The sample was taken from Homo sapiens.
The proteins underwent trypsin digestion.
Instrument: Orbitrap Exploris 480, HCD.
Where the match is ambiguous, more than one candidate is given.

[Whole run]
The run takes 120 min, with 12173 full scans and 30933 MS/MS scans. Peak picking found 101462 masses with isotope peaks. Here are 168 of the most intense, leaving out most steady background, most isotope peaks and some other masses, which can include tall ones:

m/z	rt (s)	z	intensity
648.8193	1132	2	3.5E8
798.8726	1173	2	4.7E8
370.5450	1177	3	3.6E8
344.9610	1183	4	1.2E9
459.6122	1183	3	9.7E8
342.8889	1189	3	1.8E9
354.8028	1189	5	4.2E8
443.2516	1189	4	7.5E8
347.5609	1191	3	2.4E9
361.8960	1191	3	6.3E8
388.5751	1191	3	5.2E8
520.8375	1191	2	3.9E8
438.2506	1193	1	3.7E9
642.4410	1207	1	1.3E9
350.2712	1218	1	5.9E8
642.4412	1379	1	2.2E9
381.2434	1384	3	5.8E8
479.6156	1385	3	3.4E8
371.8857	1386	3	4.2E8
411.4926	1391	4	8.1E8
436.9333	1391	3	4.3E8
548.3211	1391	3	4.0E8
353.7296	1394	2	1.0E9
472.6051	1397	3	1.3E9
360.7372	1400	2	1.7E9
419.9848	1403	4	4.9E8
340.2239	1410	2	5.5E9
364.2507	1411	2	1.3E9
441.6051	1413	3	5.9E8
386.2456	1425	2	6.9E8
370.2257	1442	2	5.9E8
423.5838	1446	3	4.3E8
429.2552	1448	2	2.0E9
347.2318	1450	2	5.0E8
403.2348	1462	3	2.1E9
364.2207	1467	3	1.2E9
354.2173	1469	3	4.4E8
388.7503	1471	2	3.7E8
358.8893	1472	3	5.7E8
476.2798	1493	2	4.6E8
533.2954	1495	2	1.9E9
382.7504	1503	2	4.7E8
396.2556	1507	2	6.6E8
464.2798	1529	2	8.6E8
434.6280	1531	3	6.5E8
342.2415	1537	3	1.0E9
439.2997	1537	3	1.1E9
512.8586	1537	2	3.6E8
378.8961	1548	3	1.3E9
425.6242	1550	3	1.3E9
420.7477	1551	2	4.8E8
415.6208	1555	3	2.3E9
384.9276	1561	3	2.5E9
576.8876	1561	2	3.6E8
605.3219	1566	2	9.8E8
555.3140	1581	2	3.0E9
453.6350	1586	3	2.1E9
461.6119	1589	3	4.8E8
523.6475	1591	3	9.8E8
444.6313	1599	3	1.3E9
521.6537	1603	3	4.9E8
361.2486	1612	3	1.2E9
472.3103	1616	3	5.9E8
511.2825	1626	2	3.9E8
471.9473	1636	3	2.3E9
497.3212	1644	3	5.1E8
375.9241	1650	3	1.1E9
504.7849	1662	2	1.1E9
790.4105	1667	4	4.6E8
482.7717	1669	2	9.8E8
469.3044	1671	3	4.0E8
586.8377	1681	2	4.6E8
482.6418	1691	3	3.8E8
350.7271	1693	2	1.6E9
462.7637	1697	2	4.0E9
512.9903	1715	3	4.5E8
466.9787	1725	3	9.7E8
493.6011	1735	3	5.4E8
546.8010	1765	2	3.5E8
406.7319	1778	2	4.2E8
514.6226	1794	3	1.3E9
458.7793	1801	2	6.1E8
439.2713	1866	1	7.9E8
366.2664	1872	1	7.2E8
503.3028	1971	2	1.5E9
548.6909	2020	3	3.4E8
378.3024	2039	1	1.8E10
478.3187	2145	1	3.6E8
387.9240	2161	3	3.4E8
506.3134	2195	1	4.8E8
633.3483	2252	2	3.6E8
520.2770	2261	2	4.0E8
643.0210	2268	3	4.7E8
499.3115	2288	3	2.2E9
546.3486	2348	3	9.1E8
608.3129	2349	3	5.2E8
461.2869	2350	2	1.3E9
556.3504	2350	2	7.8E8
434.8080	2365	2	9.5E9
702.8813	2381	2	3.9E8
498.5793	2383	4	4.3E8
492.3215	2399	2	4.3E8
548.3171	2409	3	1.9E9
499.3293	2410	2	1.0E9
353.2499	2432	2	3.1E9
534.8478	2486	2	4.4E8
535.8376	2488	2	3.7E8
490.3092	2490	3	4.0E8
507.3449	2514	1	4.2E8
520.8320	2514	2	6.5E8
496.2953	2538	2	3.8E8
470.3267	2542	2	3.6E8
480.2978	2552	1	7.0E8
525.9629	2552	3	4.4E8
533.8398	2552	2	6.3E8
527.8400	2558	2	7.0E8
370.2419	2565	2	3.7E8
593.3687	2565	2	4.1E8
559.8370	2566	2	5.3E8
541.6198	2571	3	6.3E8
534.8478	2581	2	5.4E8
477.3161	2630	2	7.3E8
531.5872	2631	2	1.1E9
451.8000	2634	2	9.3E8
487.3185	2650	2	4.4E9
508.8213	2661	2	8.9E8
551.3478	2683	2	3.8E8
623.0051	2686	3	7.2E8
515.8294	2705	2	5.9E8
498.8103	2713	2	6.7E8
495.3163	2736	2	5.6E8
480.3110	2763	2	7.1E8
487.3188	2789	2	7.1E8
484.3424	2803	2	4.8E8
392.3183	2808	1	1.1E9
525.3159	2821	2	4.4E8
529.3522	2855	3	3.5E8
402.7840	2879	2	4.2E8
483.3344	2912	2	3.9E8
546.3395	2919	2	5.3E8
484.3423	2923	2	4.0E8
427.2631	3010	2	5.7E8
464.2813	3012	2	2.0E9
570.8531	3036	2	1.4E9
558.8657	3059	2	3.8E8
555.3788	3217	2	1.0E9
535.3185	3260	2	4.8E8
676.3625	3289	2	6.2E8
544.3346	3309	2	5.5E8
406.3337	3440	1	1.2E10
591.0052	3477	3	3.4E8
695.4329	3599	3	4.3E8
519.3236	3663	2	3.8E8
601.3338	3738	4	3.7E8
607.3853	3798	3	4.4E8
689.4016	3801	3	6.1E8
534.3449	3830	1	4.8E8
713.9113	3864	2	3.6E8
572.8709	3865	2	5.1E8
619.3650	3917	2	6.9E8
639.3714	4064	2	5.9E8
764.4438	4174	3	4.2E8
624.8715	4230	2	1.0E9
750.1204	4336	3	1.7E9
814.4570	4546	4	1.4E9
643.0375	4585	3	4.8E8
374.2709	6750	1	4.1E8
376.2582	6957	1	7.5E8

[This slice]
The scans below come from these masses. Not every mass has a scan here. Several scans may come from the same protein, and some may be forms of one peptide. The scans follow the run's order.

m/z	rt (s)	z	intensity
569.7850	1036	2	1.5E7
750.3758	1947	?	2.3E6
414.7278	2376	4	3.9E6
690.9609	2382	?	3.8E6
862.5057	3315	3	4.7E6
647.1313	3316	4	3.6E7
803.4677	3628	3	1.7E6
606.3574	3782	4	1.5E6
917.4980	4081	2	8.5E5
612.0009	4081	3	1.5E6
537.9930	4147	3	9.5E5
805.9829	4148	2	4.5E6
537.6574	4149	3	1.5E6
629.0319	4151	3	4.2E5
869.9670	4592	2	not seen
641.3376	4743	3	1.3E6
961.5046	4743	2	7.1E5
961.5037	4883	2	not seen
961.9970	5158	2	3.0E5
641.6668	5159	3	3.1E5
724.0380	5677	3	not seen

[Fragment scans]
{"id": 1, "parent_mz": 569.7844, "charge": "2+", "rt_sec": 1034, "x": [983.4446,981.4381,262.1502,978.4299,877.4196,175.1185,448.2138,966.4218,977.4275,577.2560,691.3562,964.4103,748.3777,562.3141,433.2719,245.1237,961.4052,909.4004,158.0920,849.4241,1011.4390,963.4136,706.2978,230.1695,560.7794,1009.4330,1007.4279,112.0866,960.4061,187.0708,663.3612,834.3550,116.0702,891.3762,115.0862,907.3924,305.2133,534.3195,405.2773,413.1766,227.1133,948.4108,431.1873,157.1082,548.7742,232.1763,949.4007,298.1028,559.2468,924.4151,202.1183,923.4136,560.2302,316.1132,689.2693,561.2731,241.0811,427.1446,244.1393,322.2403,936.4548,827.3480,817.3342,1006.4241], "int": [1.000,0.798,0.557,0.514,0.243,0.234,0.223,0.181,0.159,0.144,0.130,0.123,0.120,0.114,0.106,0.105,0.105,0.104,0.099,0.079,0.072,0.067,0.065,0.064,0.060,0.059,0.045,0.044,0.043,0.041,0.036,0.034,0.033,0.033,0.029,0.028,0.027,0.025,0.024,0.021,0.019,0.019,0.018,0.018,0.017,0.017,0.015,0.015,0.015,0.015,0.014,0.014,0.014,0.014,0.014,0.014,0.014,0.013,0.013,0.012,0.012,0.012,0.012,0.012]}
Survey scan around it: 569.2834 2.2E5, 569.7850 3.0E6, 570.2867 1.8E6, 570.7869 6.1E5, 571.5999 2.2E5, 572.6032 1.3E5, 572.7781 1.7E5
Peaks accounted for: 175.1185 = y_1; 262.1502 = y_2; 448.2138 = y_4; 577.2560 = y_5; 706.2978 = y_6; 433.2719 = b_1; 562.3141 = b_2; 691.3562 = b_3; 748.3777 = b_4; 877.4196 = b_5; 157.1082 = y_1-H2O; 158.0920 = y_1-NH3; 244.1393 = y_2-H2O; 245.1237 = y_2-NH3; 431.1873 = y_4-NH3; 559.2468 = y_5-H2O; 560.2302 = y_5-NH3; 689.2693 = y_6-NH3; 405.2773 = a_1; 534.3195 = a_2; 663.3612 = a_3; 849.4241 = a_5; 560.7794 = p-H2O++; 561.2731 = p-NH3++; 298.1028 = internal Q(+0.98)EG-H2O; 316.1132 = internal Q(+0.98)EG; 112.0866 = imm R-NH3; 305.2133 = intact tag
Likeliest peptide: (+304.21)-QQ(+0.98)EGESR
How sure: 0.99

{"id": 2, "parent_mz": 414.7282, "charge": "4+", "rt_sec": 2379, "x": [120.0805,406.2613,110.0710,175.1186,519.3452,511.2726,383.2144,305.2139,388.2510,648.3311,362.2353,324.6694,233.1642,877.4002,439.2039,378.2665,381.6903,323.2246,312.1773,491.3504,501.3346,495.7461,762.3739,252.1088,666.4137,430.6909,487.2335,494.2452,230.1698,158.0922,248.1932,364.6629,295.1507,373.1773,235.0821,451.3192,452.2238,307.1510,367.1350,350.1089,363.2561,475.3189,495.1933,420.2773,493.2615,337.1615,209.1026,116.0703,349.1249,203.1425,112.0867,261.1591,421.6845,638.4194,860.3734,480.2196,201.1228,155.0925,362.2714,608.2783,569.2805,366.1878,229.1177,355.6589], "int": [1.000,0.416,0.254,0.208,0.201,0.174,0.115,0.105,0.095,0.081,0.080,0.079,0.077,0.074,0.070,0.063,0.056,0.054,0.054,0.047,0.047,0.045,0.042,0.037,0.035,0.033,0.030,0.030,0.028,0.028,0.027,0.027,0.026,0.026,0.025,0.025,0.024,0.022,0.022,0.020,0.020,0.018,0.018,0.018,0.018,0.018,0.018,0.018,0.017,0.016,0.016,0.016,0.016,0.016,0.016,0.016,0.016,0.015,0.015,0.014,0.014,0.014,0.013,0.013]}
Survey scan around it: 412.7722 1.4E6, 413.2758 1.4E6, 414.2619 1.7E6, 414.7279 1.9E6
Peaks accounted for: 175.1186 = y_1; 312.1773 = y_2; 383.2144 = y_3; 511.2726 = y_4; 648.3311 = y_5; 324.6694 = y_5++; 762.3739 = y_6; 381.6903 = y_6++; 877.4002 = y_7; 439.2039 = y_7++; 495.7461 = y_8++; 569.2805 = y_9++; 406.2613 = b_1; 519.3452 = b_2; 666.4137 = b_3; 158.0922 = y_1-NH3; 295.1507 = y_2-NH3; 366.1878 = y_3-NH3; 493.2615 = y_4-H2O; 494.2452 = y_4-NH3; 373.1773 = y_6-NH3++; 860.3734 = y_7-NH3; 430.6909 = y_7-NH3++; 487.2335 = y_8-NH3++; 501.3346 = b_2-H2O; 378.2665 = a_1; 491.3504 = a_2; 638.4194 = a_3; 201.1228 = internal LD-CO; 209.1026 = internal AH; 229.1177 = internal LD; 233.1642 = internal LF-CO; 252.1088 = internal NH; 261.1591 = internal LF; 337.1615 = internal HQA; 367.1350 = internal DNH; 480.2196 = internal LDNH; 495.1933 = internal DNHQ; 110.0710 = imm H; 112.0867 = imm R-NH3; 120.0805 = imm F; 305.2139 = intact tag
Likeliest peptide: (+304.21)-TLFLDNHQAHR
How sure: 0.99

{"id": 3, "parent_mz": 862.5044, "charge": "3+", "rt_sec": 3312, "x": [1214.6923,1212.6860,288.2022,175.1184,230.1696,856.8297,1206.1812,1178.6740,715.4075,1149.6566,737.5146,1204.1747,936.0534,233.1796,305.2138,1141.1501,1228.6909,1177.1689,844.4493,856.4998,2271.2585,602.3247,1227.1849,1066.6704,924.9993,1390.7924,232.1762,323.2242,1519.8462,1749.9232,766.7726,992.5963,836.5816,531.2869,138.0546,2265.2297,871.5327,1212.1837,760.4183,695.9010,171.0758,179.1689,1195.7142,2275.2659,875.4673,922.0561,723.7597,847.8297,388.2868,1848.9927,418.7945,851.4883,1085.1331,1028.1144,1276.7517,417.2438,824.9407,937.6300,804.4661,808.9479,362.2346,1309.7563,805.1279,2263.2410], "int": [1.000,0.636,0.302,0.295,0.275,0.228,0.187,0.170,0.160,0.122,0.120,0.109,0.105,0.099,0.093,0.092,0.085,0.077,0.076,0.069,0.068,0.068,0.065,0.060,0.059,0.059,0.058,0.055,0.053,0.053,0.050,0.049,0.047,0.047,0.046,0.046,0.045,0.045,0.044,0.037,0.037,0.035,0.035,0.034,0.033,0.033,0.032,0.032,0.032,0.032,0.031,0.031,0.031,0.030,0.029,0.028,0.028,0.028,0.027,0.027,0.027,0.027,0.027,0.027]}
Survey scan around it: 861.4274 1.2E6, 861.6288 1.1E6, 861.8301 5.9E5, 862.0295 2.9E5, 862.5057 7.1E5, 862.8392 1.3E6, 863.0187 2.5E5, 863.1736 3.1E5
Peaks accounted for: 175.1184 = y_1; 288.2022 = y_2; 417.2438 = y_3; 531.2869 = y_4; 602.3247 = y_5; 715.4075 = y_6; 844.4493 = y_7; 1276.7517 = y_8; 1390.7924 = y_9; 695.9010 = y_9++; 1519.8462 = y_10; 760.4183 = y_10++; 824.9407 = y_11++; 1749.9232 = y_12; 875.4673 = y_12++; 1848.9927 = y_13; 924.9993 = y_13++; 737.5146 = b_1; 836.5816 = b_2; 418.7945 = b_2++; 937.6300 = b_3; 1066.6704 = b_4; 1195.7142 = b_5; 1309.7563 = b_6; 871.5327 = b_7++; 936.0534 = b_8++; 992.5963 = b_9++; 1028.1144 = b_10++; 1085.1331 = b_11++; 1149.6566 = b_12++; 1141.1501 = b_12-NH3++; 856.4998 = p-H2O+++; 856.8297 = p-NH3+++; 305.2138 = intact tag
Likeliest peptide: (+304.21)-K(+304.21)VTEENK(+304.21)ELANELR
How sure: 0.99

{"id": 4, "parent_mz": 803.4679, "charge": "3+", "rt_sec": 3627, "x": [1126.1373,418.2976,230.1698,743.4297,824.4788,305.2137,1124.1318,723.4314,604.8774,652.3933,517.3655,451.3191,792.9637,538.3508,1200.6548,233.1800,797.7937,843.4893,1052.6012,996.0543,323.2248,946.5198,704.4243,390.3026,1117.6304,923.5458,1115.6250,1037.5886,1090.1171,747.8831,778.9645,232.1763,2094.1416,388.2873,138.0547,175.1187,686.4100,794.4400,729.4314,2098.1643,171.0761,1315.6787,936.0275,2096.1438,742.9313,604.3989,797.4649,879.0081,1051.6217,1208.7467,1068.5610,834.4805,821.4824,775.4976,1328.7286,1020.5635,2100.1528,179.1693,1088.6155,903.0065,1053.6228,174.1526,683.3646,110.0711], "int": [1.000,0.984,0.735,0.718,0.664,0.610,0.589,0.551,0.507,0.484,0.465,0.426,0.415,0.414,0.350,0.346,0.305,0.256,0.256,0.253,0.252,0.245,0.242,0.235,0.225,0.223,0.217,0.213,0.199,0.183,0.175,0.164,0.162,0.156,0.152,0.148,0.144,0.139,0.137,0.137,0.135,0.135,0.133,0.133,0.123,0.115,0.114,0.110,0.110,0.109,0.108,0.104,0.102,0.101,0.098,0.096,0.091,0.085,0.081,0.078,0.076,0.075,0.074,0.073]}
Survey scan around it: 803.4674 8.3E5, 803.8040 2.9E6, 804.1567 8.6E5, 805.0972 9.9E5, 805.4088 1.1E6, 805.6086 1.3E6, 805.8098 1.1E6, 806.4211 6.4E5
Peaks accounted for: 451.3191 = y_1; 538.3508 = y_2; 652.3933 = y_3; 723.4314 = y_4; 824.4788 = y_5; 923.5458 = y_6; 1037.5886 = y_7; 1200.6548 = y_8; 1315.6787 = y_9; 903.0065 = y_11++; 946.5198 = y_12++; 996.0543 = y_13++; 418.2976 = b_1; 517.3655 = b_2; 604.3989 = b_3; 1208.7467 = b_6; 604.8774 = b_6++; 686.4100 = b_7++; 743.4297 = b_8++; 792.9637 = b_9++; 843.4893 = b_10++; 879.0081 = b_11++; 936.0275 = b_12++; 1020.5635 = y_7-NH3; 834.4805 = b_10-H2O++; 390.3026 = a_1; 797.4649 = p-H2O+++; 797.7937 = p-NH3+++; 305.2137 = intact tag
Likeliest peptide: (+304.21)-IVSGK(+304.21)DYNVTANSK(+304.21)
How sure: 0.99

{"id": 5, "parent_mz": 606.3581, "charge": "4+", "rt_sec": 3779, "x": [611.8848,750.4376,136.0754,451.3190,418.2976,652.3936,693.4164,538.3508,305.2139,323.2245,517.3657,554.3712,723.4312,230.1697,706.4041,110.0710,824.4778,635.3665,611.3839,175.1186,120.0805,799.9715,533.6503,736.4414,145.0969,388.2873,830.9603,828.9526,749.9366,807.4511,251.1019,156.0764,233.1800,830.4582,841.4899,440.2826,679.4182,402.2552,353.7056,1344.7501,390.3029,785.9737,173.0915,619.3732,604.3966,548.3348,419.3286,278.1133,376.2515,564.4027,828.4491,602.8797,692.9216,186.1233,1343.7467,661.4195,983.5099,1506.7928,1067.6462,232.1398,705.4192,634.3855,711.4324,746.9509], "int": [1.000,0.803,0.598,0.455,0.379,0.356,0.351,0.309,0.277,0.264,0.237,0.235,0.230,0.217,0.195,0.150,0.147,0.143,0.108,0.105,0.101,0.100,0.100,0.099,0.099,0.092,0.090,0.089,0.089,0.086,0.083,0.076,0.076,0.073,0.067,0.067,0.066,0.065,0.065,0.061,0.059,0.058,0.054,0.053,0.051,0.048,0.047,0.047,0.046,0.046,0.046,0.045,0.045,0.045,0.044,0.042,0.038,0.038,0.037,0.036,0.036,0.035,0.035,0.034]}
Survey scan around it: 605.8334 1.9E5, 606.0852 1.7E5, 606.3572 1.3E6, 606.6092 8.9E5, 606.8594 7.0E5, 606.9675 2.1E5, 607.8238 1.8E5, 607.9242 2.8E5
Peaks accounted for: none
Likeliest peptide: unassigned

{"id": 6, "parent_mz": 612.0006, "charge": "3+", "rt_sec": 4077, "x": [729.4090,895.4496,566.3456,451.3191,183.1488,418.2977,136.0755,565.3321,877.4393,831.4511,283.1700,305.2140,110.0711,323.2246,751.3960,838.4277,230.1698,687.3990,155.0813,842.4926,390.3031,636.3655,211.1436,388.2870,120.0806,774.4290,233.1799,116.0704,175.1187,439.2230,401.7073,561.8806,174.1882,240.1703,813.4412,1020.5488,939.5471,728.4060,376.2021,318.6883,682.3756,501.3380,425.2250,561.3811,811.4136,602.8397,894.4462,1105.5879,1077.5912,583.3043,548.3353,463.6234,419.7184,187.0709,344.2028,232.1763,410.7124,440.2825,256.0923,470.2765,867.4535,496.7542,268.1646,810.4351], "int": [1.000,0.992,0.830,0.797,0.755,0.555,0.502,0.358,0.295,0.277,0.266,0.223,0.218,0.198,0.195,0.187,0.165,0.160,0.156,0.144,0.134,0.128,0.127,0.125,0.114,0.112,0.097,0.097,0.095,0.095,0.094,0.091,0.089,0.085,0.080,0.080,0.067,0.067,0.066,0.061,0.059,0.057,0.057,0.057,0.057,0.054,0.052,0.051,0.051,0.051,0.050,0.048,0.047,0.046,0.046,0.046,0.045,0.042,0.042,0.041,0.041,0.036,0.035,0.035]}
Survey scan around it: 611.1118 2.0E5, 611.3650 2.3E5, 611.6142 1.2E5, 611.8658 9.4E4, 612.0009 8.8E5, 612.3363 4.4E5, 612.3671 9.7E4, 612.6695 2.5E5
Peaks accounted for: 451.3191 = y_1; 566.3456 = y_2; 729.4090 = y_3; 842.4926 = y_4; 939.5471 = y_5; 470.2765 = y_5++; 418.2977 = b_1; 565.3321 = b_2; 636.3655 = b_3; 751.3960 = b_4; 838.4277 = b_5; 895.4496 = b_6; 1105.5879 = b_8; 548.3353 = y_2-H2O; 501.3380 = b_2-CH4SO; 687.3990 = b_4-CH4SO; 774.4290 = b_5-CH4SO; 831.4511 = b_6-CH4SO; 877.4393 = b_6-H2O; 390.3031 = a_1; 810.4351 = a_5; 867.4535 = a_6; 1077.5912 = a_8; 155.0813 = internal GP; 183.1488 = internal PI-CO; 187.0709 = internal AD; 211.1436 = internal PI; 268.1646 = internal GPI; 136.0755 = imm Y; 305.2140 = intact tag
Likeliest peptide: (+304.21)-IM(+15.99)ADSGPIYDK(+304.21)
How sure: 0.99

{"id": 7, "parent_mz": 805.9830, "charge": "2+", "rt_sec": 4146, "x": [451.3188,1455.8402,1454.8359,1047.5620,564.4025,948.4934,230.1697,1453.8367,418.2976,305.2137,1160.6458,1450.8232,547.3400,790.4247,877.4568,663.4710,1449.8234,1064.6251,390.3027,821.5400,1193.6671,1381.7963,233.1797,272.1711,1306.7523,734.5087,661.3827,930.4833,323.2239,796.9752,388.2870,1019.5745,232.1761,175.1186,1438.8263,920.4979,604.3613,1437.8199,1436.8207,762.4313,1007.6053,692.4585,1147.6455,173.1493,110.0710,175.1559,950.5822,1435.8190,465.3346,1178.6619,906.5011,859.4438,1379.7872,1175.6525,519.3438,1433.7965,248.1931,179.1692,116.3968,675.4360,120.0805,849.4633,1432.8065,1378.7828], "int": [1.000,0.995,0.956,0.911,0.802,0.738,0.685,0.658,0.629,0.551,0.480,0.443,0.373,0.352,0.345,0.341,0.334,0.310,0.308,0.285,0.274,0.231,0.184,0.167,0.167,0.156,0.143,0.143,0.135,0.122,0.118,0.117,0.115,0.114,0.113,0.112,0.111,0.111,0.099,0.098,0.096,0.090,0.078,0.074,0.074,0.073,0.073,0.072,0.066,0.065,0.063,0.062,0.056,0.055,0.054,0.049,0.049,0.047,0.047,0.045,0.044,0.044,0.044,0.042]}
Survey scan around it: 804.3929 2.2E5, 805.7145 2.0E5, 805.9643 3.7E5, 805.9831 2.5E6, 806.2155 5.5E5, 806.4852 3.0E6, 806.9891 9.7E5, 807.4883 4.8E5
Peaks accounted for: 451.3188 = y_1; 564.4025 = y_2; 663.4710 = y_3; 734.5087 = y_4; 821.5400 = y_5; 950.5822 = y_6; 1007.6053 = y_7; 1064.6251 = y_8; 1193.6671 = y_9; 418.2976 = b_1; 547.3400 = b_2; 604.3613 = b_3; 661.3827 = b_4; 790.4247 = b_5; 877.4568 = b_6; 948.4934 = b_7; 1047.5620 = b_8; 1160.6458 = b_9; 1175.6525 = y_9-H2O; 859.4438 = b_6-H2O; 930.4833 = b_7-H2O; 390.3027 = a_1; 519.3438 = a_2; 762.4313 = a_5; 849.4633 = a_6; 920.4979 = a_7; 796.9752 = p-H2O++; 305.2137 = intact tag
Likeliest peptide: (+304.21)-LEGGESAVLK(+304.21)
How sure: 0.99

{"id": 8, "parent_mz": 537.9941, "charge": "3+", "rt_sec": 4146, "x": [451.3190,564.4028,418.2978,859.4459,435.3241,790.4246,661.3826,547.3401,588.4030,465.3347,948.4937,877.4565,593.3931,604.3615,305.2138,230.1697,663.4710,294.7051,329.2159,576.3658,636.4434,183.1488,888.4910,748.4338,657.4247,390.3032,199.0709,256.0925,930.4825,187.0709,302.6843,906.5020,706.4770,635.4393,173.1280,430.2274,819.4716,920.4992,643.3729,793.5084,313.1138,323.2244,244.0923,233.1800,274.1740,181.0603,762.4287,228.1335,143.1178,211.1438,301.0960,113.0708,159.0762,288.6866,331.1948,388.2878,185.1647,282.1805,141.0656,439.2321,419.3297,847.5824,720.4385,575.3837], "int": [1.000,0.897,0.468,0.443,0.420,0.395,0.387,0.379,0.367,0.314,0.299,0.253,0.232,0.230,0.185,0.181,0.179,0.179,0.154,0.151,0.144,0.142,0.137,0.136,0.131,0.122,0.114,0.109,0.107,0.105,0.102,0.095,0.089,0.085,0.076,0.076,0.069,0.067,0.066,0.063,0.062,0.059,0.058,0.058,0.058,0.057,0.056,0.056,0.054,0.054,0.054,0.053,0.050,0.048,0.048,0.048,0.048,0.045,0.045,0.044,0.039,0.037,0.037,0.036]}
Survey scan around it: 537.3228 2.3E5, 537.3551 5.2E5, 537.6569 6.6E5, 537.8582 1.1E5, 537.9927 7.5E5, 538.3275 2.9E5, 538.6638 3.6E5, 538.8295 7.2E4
Peaks accounted for: 451.3190 = y_1; 564.4028 = y_2; 663.4710 = y_3; 418.2978 = b_1; 547.3401 = b_2; 604.3615 = b_3; 661.3826 = b_4; 790.4246 = b_5; 877.4565 = b_6; 948.4937 = b_7; 643.3729 = b_4-H2O; 859.4459 = b_6-H2O; 930.4825 = b_7-H2O; 390.3032 = a_1; 576.3658 = a_3; 762.4287 = a_5; 920.4992 = a_7; 141.0656 = internal SA-H2O; 159.0762 = internal SA; 187.0709 = internal EG; 244.0923 = internal EGG; 305.2138 = intact tag
Likeliest peptide: (+304.21)-LEGGESAVLK(+304.21) with an M+1 precursor
How sure: 0.99

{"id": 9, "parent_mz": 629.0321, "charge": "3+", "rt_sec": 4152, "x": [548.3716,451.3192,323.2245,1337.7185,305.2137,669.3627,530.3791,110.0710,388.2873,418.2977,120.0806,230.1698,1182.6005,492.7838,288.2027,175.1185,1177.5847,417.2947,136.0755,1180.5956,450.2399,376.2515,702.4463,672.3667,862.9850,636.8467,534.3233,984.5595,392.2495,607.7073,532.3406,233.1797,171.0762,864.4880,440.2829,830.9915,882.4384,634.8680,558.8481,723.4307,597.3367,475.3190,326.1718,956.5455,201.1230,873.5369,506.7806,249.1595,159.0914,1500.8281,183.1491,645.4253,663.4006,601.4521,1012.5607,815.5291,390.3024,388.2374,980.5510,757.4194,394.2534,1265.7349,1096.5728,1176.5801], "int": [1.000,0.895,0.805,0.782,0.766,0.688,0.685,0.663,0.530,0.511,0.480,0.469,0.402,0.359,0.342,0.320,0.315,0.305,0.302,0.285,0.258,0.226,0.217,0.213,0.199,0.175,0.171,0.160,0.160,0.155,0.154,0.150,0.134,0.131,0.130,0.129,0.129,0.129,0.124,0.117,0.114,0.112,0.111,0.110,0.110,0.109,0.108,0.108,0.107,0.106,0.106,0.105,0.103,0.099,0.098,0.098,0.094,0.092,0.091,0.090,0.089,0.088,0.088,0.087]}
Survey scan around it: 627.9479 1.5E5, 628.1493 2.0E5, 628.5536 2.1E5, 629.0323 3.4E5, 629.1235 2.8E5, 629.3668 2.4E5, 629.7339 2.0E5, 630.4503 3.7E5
Peaks accounted for: 451.3192 = y_1; 548.3716 = y_2; 663.4006 = y_3; 873.5369 = y_5; 450.2399 = b_4++; 1012.5607 = b_5; 506.7806 = b_5++; 1337.7185 = b_8; 669.3627 = b_8++; 882.4384 = b_4-NH3; 984.5595 = a_5; 326.1718 = internal PLD; 120.0806 = imm F; 305.2137 = intact tag
Likeliest peptide: (+304.21)-RFQM(+31.99)IPLDPK(+304.21)
How sure: 0.90

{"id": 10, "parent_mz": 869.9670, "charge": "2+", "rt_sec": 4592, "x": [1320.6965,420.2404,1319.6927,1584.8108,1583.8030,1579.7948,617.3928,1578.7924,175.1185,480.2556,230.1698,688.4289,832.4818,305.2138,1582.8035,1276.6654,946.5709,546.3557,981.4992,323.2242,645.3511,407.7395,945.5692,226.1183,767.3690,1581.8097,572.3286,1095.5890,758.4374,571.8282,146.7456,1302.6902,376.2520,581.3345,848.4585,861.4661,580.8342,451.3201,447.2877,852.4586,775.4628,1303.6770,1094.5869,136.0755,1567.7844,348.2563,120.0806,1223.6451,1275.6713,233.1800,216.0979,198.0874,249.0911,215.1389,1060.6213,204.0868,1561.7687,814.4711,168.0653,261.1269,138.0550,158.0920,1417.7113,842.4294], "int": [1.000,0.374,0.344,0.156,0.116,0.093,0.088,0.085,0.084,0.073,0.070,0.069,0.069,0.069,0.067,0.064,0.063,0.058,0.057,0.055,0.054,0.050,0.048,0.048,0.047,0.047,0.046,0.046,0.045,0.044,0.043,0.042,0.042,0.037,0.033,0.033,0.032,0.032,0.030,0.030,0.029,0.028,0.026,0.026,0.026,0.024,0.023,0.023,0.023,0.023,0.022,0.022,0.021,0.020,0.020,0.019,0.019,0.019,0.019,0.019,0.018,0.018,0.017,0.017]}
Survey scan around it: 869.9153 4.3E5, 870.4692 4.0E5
Peaks accounted for: 175.1185 = y_1; 480.2556 = y_4; 767.3690 = y_7; 981.4992 = y_9; 1094.5869 = y_10; 1319.6927 = y_12; 420.2404 = b_1; 645.3511 = b_3; 758.4374 = b_4; 158.0920 = y_1-NH3; 120.0806 = imm F; 305.2138 = intact tag
Likeliest peptide: (+304.21)-DPQILTGTETFGR
How sure: 0.99

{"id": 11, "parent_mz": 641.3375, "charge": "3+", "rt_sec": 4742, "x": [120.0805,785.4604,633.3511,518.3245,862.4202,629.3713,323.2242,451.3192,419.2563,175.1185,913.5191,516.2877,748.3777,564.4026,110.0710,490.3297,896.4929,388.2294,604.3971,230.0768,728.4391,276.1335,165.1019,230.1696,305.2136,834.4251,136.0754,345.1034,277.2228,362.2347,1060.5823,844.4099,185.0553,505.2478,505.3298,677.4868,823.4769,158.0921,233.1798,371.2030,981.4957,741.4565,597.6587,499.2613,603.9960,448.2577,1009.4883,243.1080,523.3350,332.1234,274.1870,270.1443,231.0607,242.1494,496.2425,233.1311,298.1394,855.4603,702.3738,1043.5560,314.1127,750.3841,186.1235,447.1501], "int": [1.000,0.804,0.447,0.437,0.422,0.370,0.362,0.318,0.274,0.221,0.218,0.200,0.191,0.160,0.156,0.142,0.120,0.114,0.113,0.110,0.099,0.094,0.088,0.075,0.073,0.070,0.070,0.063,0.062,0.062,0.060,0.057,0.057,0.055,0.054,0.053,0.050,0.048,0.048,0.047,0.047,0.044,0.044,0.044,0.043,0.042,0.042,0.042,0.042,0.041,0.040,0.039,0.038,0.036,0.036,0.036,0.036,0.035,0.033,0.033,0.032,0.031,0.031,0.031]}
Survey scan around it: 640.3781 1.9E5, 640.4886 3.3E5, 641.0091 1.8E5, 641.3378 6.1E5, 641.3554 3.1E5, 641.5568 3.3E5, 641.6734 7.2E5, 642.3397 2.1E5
Peaks accounted for: 175.1185 = y_1; 274.1870 = y_2; 388.2294 = y_3; 516.2877 = y_4; 629.3713 = y_5; 728.4391 = y_6; 785.4604 = y_7; 913.5191 = y_8; 1060.5823 = y_9; 362.2347 = b_1; 419.2563 = b_2; 518.3245 = b_3; 633.3511 = b_4; 748.3777 = b_5; 862.4202 = b_6; 1009.4883 = b_7; 158.0921 = y_1-NH3; 371.2030 = y_3-NH3; 499.2613 = y_4-NH3; 896.4929 = y_8-NH3; 1043.5560 = y_9-NH3; 844.4099 = b_6-H2O; 490.3297 = a_3; 834.4251 = a_6; 981.4957 = a_7; 230.0768 = internal DN; 231.0607 = internal N(+0.98)D; 242.1494 = internal LQ; 243.1080 = internal QN; 276.1335 = internal FQ; 345.1034 = internal N(+0.98)DN; 120.0805 = imm F; 305.2136 = intact tag
Likeliest peptide: (+304.21)-GGVN(+0.98)DNFQGVLQNVR
How sure: 0.99

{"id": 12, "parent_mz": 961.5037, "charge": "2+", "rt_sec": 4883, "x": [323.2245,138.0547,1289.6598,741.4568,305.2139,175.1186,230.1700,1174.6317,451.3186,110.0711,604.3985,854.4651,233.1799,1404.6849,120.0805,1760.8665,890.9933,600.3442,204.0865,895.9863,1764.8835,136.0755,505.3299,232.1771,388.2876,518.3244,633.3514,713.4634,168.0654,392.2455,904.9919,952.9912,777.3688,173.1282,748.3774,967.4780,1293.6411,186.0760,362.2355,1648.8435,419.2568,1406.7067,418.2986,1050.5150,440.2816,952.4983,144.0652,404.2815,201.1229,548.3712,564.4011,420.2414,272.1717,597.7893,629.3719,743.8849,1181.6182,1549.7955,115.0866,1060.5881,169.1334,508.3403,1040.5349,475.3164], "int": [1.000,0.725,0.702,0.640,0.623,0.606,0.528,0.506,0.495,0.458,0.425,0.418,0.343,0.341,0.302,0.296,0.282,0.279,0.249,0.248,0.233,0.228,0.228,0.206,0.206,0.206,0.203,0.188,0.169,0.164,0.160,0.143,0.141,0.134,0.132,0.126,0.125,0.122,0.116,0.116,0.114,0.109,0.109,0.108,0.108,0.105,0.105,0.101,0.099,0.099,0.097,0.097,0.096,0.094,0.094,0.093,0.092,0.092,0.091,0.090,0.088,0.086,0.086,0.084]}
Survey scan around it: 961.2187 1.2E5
The same neutral mass as scan 11, in a different charge state, but 2 min later. Shared peaks include scan 11's b_1, b_2, b_3, b_4, b_5, y_1, y_5 and y_9.
Peaks accounted for: 175.1186 = y_1; 629.3719 = y_5; 1060.5881 = y_9; 1174.6317 = y_10; 1289.6598 = y_11; 1404.6849 = y_12; 362.2355 = b_1; 419.2568 = b_2; 518.3244 = b_3; 633.3514 = b_4; 748.3774 = b_5; 1293.6411 = b_10; 952.4983 = p-H2O++; 952.9912 = p-NH3++; 120.0805 = imm F; 305.2139 = intact tag
Likeliest peptide: (+304.21)-GGVN(+0.98)DNFQGVLQNVR
How sure: 0.99

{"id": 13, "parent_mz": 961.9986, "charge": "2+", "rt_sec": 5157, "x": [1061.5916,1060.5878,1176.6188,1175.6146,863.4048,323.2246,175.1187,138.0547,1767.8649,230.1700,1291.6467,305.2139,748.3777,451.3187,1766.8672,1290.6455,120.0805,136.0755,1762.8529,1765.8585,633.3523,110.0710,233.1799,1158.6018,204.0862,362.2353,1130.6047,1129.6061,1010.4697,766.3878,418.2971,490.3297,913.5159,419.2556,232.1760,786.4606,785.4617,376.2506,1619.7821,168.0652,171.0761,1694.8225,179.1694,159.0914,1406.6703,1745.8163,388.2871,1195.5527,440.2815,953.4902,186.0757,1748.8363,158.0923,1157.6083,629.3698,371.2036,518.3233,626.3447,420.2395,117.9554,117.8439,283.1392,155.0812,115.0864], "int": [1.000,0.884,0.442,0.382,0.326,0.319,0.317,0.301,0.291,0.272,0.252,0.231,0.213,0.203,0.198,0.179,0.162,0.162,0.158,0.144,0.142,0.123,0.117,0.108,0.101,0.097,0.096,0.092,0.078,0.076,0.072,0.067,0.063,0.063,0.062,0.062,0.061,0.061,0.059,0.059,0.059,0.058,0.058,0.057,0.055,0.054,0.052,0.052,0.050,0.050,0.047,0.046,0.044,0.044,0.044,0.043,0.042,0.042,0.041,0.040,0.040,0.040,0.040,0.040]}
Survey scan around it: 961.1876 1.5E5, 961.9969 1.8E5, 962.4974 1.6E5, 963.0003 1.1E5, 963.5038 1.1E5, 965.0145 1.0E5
Against scan 12, this peptide measures about 0.99 Da heavier. Shared peaks include that scan's b_1, b_2, b_3, b_4, b_5, y_1, y_5 and y_9. Shifted by that mass: scan 12's y_10 to 1175.6146, y_11 to 1290.6455.
Peaks accounted for: 175.1187 = y_1; 629.3698 = y_5; 785.4617 = y_7; 913.5159 = y_8; 1060.5878 = y_9; 1175.6146 = y_10; 1290.6455 = y_11; 362.2353 = b_1; 419.2556 = b_2; 518.3233 = b_3; 633.3523 = b_4; 748.3777 = b_5; 863.4048 = b_6; 1010.4697 = b_7; 1195.5527 = b_9; 158.0923 = y_1-NH3; 371.2036 = y_3-NH3; 490.3297 = a_3; 953.4902 = p-NH3++; 120.0805 = imm F; 305.2139 = intact tag; 786.4606 = y_7 isotope; 1061.5916 = y_9 isotope; 1176.6188 = y_10 isotope; 1291.6467 = y_11 isotope
Likeliest peptide: (+304.21)-GGVN(+0.98)DN(+0.98)FQGVLQNVR
How sure: 0.99

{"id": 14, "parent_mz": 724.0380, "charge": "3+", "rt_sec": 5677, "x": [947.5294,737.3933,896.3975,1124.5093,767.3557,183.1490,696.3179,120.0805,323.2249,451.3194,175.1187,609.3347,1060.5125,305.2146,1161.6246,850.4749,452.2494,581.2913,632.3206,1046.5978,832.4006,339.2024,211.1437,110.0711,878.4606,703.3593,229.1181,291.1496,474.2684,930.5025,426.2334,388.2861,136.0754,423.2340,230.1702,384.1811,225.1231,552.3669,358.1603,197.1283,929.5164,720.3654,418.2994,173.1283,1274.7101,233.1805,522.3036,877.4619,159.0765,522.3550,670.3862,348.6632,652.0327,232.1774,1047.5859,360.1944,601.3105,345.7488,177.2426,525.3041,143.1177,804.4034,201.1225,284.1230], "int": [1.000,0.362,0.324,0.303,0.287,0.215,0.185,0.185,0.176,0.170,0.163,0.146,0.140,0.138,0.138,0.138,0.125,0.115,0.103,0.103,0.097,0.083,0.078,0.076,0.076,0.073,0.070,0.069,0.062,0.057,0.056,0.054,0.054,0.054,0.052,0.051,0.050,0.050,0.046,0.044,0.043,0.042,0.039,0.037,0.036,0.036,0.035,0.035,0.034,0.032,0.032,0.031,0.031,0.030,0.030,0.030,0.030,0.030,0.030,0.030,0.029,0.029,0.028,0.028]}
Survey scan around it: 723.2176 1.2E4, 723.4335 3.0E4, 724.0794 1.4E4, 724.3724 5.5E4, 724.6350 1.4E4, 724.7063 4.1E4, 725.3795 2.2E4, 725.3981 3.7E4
Peaks accounted for: 175.1187 = y_1; 423.2340 = y_3; 522.3036 = y_4; 609.3347 = y_5; 737.3933 = y_6; 850.4749 = y_7; 947.5294 = y_8; 474.2684 = y_8++; 1046.5978 = y_9; 1161.6246 = y_10; 1274.7101 = y_11; 452.2494 = b_1; 581.2913 = b_2; 696.3179 = b_3; 767.3557 = b_4; 896.3975 = b_5; 1124.5093 = b_7; 720.3654 = y_6-NH3; 360.1944 = y_6-H2O++; 929.5164 = y_8-H2O; 930.5025 = y_8-NH3; 632.3206 = b_3-CH4SO; 703.3593 = b_4-CH4SO; 832.4006 = b_5-CH4SO; 1060.5125 = b_7-CH4SO; 183.1490 = internal PI-CO; 197.1283 = internal VP; 201.1225 = internal LD-CO; 211.1437 = internal PI; 229.1181 = internal LD; 339.2024 = internal PIQ; 358.1603 = internal ELD; 426.2334 = internal PIQS; 525.3041 = internal PIQSV; 120.0805 = imm F; 305.2146 = intact tag
Likeliest peptide: (+304.21)-M(+15.99)EN(+0.98)AELDVPIQSVFTR
How sure: 0.99

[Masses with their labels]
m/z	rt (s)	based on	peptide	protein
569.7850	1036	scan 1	(+304.21)-QQ(+0.98)EGESR	LDHA (or a close relative)
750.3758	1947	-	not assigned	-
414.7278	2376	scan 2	(+304.21)-TLFLDNHQAHR	ITGA8
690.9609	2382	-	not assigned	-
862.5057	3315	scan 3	(+304.21)-K(+304.21)VTEENK(+304.21)ELANELR	THBS1
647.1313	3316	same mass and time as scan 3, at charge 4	(+304.21)-K(+304.21)VTEENK(+304.21)ELANELR	THBS1
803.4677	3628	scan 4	(+304.21)-IVSGK(+304.21)DYNVTANSK(+304.21)	LDHA
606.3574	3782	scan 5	not assigned	-
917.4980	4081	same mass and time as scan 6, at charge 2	(+304.21)-IM(+15.99)ADSGPIYDK(+304.21)	THBS1
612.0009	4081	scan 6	(+304.21)-IM(+15.99)ADSGPIYDK(+304.21)	THBS1
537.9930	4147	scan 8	(+304.21)-LEGGESAVLK(+304.21) with an M+1 precursor	ITGA8
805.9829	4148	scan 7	(+304.21)-LEGGESAVLK(+304.21)	ITGA8
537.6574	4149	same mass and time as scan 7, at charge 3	(+304.21)-LEGGESAVLK(+304.21)	ITGA8
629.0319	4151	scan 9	(+304.21)-RFQM(+31.99)IPLDPK(+304.21)	THBS1
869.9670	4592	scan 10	(+304.21)-DPQILTGTETFGR	ITGA8
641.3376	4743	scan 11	(+304.21)-GGVN(+0.98)DNFQGVLQNVR	THBS1
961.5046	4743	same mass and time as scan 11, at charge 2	(+304.21)-GGVN(+0.98)DNFQGVLQNVR	THBS1
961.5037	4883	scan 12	(+304.21)-GGVN(+0.98)DNFQGVLQNVR	THBS1
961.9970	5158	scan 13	(+304.21)-GGVN(+0.98)DN(+0.98)FQGVLQNVR	THBS1
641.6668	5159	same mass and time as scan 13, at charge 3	(+304.21)-GGVN(+0.98)DN(+0.98)FQGVLQNVR	THBS1
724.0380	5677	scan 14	(+304.21)-M(+15.99)EN(+0.98)AELDVPIQSVFTR	THBS1

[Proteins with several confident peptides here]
- Scans 1 and 4: 2 peptides of L-lactate dehydrogenase A chain (LDHA, P00338). These scans cover residues 77-90 and 100-106 of its 332 residues. 1 of the peptides could also come from a close relative.
- Scans 2, 7, 8 and 10: 3 peptides of Integrin alpha-8 (ITGA8, P53708). These scans cover residues 373-385, 556-566 and 939-948 of its 1063 residues.
- Scans 3, 6, 9, 11, 12, 13 and 14: 5 peptides of Thrombospondin-1 (THBS1, P07996). These scans cover residues 174-189, 202-216, 300-313, 959-968 and 1131-1141 of its 1170 residues.